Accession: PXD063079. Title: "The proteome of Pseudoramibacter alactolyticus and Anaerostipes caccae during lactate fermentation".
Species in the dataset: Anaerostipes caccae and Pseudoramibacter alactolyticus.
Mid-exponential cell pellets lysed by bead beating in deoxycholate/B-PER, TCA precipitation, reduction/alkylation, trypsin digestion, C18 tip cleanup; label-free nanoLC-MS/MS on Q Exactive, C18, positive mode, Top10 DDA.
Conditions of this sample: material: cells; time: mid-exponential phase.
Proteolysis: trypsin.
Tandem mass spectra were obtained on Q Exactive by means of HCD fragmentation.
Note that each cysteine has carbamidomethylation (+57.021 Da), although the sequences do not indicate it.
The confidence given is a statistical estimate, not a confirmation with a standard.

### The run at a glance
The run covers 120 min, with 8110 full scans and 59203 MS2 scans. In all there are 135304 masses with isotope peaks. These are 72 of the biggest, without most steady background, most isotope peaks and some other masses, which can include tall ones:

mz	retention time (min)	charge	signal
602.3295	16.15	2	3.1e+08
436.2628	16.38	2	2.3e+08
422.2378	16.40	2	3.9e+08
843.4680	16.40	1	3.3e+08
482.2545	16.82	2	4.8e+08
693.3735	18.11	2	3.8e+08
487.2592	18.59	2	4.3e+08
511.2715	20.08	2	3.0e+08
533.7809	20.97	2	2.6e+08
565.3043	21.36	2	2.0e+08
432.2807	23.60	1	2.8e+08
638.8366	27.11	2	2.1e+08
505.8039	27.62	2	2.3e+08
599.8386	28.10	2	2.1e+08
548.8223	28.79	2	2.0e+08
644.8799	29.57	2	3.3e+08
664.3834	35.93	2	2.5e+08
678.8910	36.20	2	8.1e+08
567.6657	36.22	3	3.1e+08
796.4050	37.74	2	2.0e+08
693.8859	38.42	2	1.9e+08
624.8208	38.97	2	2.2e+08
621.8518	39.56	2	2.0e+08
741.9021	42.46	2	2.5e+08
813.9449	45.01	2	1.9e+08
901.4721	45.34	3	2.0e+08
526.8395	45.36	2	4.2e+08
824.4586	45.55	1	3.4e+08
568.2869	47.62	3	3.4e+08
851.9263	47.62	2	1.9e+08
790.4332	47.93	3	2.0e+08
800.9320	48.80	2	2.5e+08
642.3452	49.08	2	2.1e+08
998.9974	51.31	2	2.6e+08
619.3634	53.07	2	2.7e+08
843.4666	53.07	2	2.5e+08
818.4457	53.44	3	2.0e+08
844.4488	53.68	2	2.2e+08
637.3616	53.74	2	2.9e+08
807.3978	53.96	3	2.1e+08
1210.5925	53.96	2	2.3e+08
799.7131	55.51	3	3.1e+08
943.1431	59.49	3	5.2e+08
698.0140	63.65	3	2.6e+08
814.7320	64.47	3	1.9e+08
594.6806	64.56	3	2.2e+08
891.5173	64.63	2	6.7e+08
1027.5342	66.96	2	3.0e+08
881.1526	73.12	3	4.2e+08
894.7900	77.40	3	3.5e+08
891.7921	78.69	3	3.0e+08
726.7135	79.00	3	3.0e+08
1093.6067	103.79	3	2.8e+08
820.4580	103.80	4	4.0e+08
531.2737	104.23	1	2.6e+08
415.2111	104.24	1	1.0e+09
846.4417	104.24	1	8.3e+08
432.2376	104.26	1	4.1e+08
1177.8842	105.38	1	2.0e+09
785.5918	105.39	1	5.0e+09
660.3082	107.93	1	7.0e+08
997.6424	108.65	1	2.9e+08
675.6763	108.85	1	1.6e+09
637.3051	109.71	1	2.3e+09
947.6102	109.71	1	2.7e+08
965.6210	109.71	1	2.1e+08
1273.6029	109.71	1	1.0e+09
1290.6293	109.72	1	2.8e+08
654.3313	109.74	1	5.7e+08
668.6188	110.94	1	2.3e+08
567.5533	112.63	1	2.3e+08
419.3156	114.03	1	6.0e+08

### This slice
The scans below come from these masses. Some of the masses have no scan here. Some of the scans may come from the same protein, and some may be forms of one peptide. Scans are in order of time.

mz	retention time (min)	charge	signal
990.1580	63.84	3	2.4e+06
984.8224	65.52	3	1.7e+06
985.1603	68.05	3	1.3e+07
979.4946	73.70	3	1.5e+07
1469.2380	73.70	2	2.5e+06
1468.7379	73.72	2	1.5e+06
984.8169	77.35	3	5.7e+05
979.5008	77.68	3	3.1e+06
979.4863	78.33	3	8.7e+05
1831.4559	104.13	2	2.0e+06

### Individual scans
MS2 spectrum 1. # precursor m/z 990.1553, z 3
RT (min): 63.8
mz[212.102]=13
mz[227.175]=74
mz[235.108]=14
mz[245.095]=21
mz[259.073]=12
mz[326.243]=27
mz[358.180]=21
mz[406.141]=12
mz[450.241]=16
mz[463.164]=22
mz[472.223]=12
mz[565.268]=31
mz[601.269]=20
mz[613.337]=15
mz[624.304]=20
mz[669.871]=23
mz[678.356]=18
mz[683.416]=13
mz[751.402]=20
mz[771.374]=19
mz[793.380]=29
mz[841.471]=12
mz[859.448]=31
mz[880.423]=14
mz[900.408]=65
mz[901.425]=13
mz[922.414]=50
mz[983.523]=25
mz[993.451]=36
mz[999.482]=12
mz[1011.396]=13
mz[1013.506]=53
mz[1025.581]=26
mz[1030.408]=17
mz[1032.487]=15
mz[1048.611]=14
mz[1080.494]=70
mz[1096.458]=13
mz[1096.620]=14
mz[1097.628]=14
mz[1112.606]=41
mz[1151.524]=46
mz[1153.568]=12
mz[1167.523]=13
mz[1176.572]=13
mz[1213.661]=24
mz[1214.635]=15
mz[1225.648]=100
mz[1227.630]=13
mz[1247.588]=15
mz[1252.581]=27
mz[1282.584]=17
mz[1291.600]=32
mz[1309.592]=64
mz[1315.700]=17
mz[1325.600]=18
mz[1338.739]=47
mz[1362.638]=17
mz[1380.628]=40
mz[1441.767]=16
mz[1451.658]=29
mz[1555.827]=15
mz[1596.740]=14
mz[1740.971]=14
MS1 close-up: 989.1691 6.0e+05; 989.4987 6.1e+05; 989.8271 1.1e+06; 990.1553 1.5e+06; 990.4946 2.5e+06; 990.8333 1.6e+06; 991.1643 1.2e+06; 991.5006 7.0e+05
Labelled peaks: y4+ = 450.241, y5+ = 565.268, y6+ = 678.356, y7+ = 793.380, y8+ = 922.414, y9+ = 993.451, y10+ = 1080.494, y11+ = 1151.524, y12+ = 1252.581, y13+ = 1309.592, y14+ = 1380.628, y15+ = 1451.658, b2+ = 227.175, b3+ = 326.243, b10+ = 1112.606, y13-H2O+ = 1291.600, y14-H2O+ = 1362.638, y16-H2O+ = 1596.740, internal-YA = 235.108
Ranked matches: {"ILVP[Oxidation]M[Oxidation]INEGIEIYAAGTASAEDIDTAMK": 0.99}

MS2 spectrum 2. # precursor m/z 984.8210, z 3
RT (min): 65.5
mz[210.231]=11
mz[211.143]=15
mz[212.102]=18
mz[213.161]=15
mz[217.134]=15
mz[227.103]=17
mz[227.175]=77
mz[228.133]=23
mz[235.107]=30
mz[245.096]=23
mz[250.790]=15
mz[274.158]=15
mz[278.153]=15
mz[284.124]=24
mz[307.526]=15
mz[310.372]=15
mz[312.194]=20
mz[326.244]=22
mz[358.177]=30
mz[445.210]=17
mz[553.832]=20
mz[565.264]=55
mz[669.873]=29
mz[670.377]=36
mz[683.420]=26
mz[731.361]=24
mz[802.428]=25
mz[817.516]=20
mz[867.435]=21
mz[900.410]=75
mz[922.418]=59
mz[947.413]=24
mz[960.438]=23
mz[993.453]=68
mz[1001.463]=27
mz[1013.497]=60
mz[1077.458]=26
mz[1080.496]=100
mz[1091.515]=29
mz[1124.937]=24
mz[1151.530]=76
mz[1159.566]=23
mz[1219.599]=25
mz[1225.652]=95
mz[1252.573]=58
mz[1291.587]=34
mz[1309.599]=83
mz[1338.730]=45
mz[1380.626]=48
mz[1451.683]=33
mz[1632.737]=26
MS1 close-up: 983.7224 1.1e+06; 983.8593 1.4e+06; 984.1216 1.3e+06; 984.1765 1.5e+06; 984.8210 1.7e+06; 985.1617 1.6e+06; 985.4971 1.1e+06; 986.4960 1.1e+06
Against scan 1, this peptide measures about 16.00 Da lighter. Recurring here: scan 1's y8+, y9+, y10+, y11+, y12+, y13+, y14+ and y15+.
Labelled peaks: y2+ = 278.153, y5+ = 565.264, y8+ = 922.418, y9+ = 993.453, y10+ = 1080.496, y11+ = 1151.530, y12+ = 1252.573, y13+ = 1309.599, y14+ = 1380.626, y15+ = 1451.683, b2+ = 227.175, b3+ = 326.244, b6+ = 683.420, b11+ = 1225.652, b12+ = 1338.730, y13-H2O+ = 1291.587, internal-LV = 213.161, internal-IN = 228.133, internal-YA = 235.107, internal-PM[Oxidation] = 245.096, internal-PM[Oxidation]I = 358.177
Ranked matches: {"ILVPM[Oxidation]INEGIEIYAAGTASAEDIDTAMK": 0.99}

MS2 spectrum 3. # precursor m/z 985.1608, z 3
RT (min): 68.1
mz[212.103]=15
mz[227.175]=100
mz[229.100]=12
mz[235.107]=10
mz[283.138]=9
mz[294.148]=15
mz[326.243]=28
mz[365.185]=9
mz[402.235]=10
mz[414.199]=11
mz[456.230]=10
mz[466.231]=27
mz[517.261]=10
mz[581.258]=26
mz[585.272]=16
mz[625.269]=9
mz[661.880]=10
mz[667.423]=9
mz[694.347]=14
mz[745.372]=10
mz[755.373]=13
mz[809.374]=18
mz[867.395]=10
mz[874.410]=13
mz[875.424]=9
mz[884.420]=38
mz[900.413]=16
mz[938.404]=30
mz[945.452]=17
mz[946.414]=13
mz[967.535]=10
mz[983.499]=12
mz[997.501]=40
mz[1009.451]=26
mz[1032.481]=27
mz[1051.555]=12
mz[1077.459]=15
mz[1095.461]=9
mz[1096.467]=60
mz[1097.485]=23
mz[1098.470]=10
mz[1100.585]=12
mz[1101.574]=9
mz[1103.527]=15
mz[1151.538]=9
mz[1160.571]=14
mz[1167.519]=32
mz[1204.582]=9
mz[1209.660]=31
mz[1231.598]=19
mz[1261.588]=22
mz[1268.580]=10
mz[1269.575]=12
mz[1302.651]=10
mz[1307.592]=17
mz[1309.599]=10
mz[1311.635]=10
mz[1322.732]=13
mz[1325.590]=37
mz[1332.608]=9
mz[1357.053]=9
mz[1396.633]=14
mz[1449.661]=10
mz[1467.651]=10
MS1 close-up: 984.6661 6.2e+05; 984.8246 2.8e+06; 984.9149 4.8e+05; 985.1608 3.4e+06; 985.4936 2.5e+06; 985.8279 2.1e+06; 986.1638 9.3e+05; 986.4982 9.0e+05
Labelled peaks: y2+ = 294.148, y3+ = 365.185, y4+ = 466.231, y5+ = 581.258, y6+ = 694.347, y7+ = 809.374, y8+ = 938.404, y9+ = 1009.451, y10+ = 1096.467, y11+ = 1167.519, y12+ = 1268.580, y13+ = 1325.590, y14+ = 1396.633, y15+ = 1467.651, b2+ = 227.175, b3+ = 326.243, b6+ = 667.423, b9+ = 967.535, b11+ = 1209.660, b12+ = 1322.732, y4-CH4SO+ = 402.235, y5-CH4SO+ = 517.261, y7-CH4SO+ = 745.372, y8-CH4SO+ = 874.410, y9-CH4SO+ = 945.452, y10-CH4SO+ = 1032.481, y11-CH4SO+ = 1103.527, y13-CH4SO+ = 1261.588, y13-H2O+ = 1307.592, y15-H2O+ = 1449.661, internal-PM = 229.100, internal-YA = 235.107, internal-INEG = 414.199, internal-PMIN = 456.230, internal-PMINE = 585.272, y12+ 13C = 1269.575
Ranked matches: {"ILVPMINEGIEIYAAGTASAEDIDTAM[Oxidation]K via the M+1 peak": 0.99}

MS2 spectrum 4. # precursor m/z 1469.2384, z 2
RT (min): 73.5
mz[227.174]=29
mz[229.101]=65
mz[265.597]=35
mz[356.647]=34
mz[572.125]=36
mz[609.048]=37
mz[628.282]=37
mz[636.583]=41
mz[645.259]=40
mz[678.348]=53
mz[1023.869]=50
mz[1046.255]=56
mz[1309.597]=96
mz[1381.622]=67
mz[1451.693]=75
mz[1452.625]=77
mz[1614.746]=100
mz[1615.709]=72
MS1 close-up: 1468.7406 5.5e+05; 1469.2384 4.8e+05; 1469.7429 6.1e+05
Labelled peaks: y6+ = 678.348, y13+ = 1309.597, y15+ = 1451.693, y16+ = 1614.746, b2+ = 227.174
Ranked matches: {"ILVPMINEGIEIYAAGTASAEDIDTAMK via the M+1 peak": 0.60}

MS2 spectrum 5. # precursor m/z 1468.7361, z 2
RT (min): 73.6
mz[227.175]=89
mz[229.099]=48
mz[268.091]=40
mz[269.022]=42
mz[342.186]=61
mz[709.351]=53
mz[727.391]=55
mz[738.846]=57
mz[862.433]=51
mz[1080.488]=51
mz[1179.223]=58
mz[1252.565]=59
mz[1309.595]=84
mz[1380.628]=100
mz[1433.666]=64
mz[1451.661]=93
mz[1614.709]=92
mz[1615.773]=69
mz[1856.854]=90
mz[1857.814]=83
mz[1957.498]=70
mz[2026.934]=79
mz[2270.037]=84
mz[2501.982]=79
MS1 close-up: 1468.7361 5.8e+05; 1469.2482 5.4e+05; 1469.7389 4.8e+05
Relative to scan 2, the neutral mass is about 15.98 Da lighter. The peaks in common include that scan's b2+, y10+, y12+, y13+, y14+ and y15+.
Labelled peaks: y10+ = 1080.488, y12+ = 1252.565, y13+ = 1309.595, y14+ = 1380.628, y15+ = 1451.661, y16+ = 1614.709, y18+ = 1856.854, y20+ = 2026.934, y22+ = 2270.037, b2+ = 227.175, y15-H2O+ = 1433.666, internal-PM = 229.099, internal-PMI = 342.186
Ranked matches: {"ILVPMINEGIEIYAAGTASAEDIDTAMK": 0.90}

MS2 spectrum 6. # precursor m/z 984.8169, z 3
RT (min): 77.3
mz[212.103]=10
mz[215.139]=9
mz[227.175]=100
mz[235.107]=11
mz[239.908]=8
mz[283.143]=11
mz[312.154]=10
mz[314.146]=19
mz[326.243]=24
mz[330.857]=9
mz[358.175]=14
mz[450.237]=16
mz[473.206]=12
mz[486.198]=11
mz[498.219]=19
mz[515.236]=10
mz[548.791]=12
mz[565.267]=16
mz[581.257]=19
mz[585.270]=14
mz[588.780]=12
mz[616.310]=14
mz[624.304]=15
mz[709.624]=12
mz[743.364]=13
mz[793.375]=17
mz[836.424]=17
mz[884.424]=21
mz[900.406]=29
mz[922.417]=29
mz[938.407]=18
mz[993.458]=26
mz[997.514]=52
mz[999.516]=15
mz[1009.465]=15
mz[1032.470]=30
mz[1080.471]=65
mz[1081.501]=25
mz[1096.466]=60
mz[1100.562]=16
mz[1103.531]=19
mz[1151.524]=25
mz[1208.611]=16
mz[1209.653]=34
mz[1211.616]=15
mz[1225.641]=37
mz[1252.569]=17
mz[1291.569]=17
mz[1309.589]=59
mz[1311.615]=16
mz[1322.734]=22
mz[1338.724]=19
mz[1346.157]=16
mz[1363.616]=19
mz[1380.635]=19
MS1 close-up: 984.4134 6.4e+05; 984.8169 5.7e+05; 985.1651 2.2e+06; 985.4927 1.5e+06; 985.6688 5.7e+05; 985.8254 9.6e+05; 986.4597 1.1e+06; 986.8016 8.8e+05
The same precursor as scan 2, but 12 min later. Shared peaks include scan 2's b12+, y5+, y8+, y9+, y11+, y12+, y13+ and y14+.
Labelled peaks: y4+ = 450.237, y5+ = 565.267, y7+ = 793.375, y8+ = 922.417, y9+ = 993.458, y11+ = 1151.524, y12+ = 1252.569, y13+ = 1309.589, y14+ = 1380.635, b2+ = 227.175, b3+ = 326.243, b11+ = 1225.641, b12+ = 1338.724, y13-H2O+ = 1291.569, y14-NH3+ = 1363.616, b11-NH3+ = 1208.611, internal-YA = 235.107
Ranked matches: {"ILVPM[Oxidation]INEGIEIYAAGTASAEDIDTAMK": 0.90}

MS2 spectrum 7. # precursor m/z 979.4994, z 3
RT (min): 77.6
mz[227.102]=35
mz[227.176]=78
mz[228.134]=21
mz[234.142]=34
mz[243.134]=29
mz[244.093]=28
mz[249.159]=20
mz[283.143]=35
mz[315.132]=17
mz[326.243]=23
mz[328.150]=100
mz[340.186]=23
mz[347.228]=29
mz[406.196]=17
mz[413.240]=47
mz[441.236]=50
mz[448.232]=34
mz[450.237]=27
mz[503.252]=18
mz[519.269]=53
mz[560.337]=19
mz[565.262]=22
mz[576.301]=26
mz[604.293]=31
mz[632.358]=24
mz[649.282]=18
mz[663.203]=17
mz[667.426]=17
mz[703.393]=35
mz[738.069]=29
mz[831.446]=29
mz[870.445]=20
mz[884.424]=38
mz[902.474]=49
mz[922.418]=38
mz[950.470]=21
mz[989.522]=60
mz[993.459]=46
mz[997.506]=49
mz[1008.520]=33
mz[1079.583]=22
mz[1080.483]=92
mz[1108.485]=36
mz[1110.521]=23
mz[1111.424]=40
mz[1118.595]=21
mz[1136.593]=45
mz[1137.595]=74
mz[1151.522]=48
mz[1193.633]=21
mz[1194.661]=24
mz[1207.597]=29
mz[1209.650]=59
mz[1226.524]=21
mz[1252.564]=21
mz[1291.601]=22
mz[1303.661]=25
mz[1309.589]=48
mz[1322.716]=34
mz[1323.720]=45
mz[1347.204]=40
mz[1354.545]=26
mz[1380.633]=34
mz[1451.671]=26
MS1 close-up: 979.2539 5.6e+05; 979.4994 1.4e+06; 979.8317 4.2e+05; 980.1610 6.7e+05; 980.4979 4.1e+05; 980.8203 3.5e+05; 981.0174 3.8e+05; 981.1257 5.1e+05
Same neutral mass as scan 5, at another charge, but 4 min later. Shared peaks include scan 5's b2+, y10+, y12+, y13+, y14+ and y15+.
Labelled peaks: y4+ = 450.237, y5+ = 565.262, y8+ = 922.418, y9+ = 993.459, y10+ = 1080.483, y11+ = 1151.522, y12+ = 1252.564, y13+ = 1309.589, y14+ = 1380.633, y15+ = 1451.671, b2+ = 227.176, b3+ = 326.243, b6+ = 667.426, b11+ = 1209.650, internal-EIY = 406.196, internal-GIEI = 413.240
Ranked matches: {"ILVPMINEGIEIYAAGTASAEDIDTAMK": 0.90}

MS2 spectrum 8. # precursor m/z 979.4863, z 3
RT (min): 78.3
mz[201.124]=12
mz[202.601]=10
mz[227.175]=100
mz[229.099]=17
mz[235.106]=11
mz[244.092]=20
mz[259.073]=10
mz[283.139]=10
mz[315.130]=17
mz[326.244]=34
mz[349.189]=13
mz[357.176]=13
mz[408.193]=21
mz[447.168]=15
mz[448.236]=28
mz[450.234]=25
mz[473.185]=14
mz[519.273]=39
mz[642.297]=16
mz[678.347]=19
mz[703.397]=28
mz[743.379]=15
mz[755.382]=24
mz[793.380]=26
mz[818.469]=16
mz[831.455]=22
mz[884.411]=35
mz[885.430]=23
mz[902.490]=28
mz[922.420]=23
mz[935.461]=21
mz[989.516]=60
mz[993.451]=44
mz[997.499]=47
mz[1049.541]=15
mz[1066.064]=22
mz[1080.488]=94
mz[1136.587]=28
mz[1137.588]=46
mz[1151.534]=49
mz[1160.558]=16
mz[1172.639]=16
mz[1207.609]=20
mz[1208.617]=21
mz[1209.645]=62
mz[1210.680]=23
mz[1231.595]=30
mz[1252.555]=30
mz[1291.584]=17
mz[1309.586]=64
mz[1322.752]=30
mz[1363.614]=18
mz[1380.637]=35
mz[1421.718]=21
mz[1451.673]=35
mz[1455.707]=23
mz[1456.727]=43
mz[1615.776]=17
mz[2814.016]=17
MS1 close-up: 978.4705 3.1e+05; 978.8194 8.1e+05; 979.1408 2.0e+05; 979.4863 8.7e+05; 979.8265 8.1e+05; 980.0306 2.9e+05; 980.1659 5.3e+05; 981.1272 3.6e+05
Same neutral mass as scan 5, at another charge, but 5 min later. The peaks in common include scan 5's b2+, y10+, y12+, y13+, y14+ and y15+.
Labelled peaks: y3+ = 349.189, y4+ = 450.234, y5++ = 283.139, y6+ = 678.347, y7+ = 793.380, y8+ = 922.420, y9+ = 993.451, y10+ = 1080.488, y11+ = 1151.534, y12+ = 1252.555, y13+ = 1309.586, y14+ = 1380.637, y15+ = 1451.673, b2+ = 227.175, b3+ = 326.244, b11+ = 1209.645, b12+ = 1322.752, y13-H2O+ = 1291.584, y14-NH3+ = 1363.614, internal-PM = 229.099, internal-YA = 235.106, internal-NE = 244.092, internal-INE = 357.176, internal-EDID = 473.185
Ranked matches: {"ILVPMINEGIEIYAAGTASAEDIDTAMK": 0.90}

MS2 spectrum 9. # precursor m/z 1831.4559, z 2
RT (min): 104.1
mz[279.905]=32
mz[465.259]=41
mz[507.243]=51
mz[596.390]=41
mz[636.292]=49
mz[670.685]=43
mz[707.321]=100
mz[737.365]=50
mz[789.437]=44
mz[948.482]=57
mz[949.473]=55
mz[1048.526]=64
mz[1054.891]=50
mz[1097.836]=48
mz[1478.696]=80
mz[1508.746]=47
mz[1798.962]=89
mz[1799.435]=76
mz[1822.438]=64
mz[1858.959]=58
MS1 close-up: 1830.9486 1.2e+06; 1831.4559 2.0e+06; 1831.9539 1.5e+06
Labelled peaks: y5+ = 507.243, y6+ = 636.292, y7+ = 707.321, y9+ = 948.482, b19+ = 1858.959, precursor-CH4SO++ = 1798.962, precursor-NH3++ = 1822.438
Ranked matches: {"LGAN[Deamidated]HPM[Oxidation]GPLALGDLVGLDIVLAVMEVLQAETGSDK via the M+1 peak": 0.35, "LGANHPM[Oxidation]GPLALGDLVGLDIVLAVMEVLQ[Deamidated]AETGSDK via the M+1 peak": 0.15}

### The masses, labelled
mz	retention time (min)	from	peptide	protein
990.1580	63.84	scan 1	ILVP[Oxidation]M[Oxidation]INEGIEIYAAGTASAEDIDTAMK	3-hydroxybutyryl-CoA dehydrogenase (E6MHW0)
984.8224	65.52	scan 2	ILVPM[Oxidation]INEGIEIYAAGTASAEDIDTAMK	3-hydroxybutyryl-CoA dehydrogenase (E6MHW0)
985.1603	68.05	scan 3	ILVPMINEGIEIYAAGTASAEDIDTAM[Oxidation]K via the M+1 peak	3-hydroxybutyryl-CoA dehydrogenase (E6MHW0)
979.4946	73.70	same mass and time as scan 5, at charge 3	ILVPMINEGIEIYAAGTASAEDIDTAMK	3-hydroxybutyryl-CoA dehydrogenase (E6MHW0)
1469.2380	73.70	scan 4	ILVPMINEGIEIYAAGTASAEDIDTAMK via the M+1 peak (uncertain)	3-hydroxybutyryl-CoA dehydrogenase (E6MHW0), if the peptide is right
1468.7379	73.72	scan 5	ILVPMINEGIEIYAAGTASAEDIDTAMK	3-hydroxybutyryl-CoA dehydrogenase (E6MHW0)
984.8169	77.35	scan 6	ILVPM[Oxidation]INEGIEIYAAGTASAEDIDTAMK	3-hydroxybutyryl-CoA dehydrogenase (E6MHW0)
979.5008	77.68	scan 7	ILVPMINEGIEIYAAGTASAEDIDTAMK	3-hydroxybutyryl-CoA dehydrogenase (E6MHW0)
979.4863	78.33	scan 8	ILVPMINEGIEIYAAGTASAEDIDTAMK	3-hydroxybutyryl-CoA dehydrogenase (E6MHW0)
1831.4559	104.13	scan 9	LGAN[Deamidated]HPM[Oxidation]GPLALGDLVGLDIVLAVMEVLQAETGSDK via the M+1 peak (only a guess)	3-hydroxybutyryl-CoA dehydrogenase (E6MHW0), if the peptide is right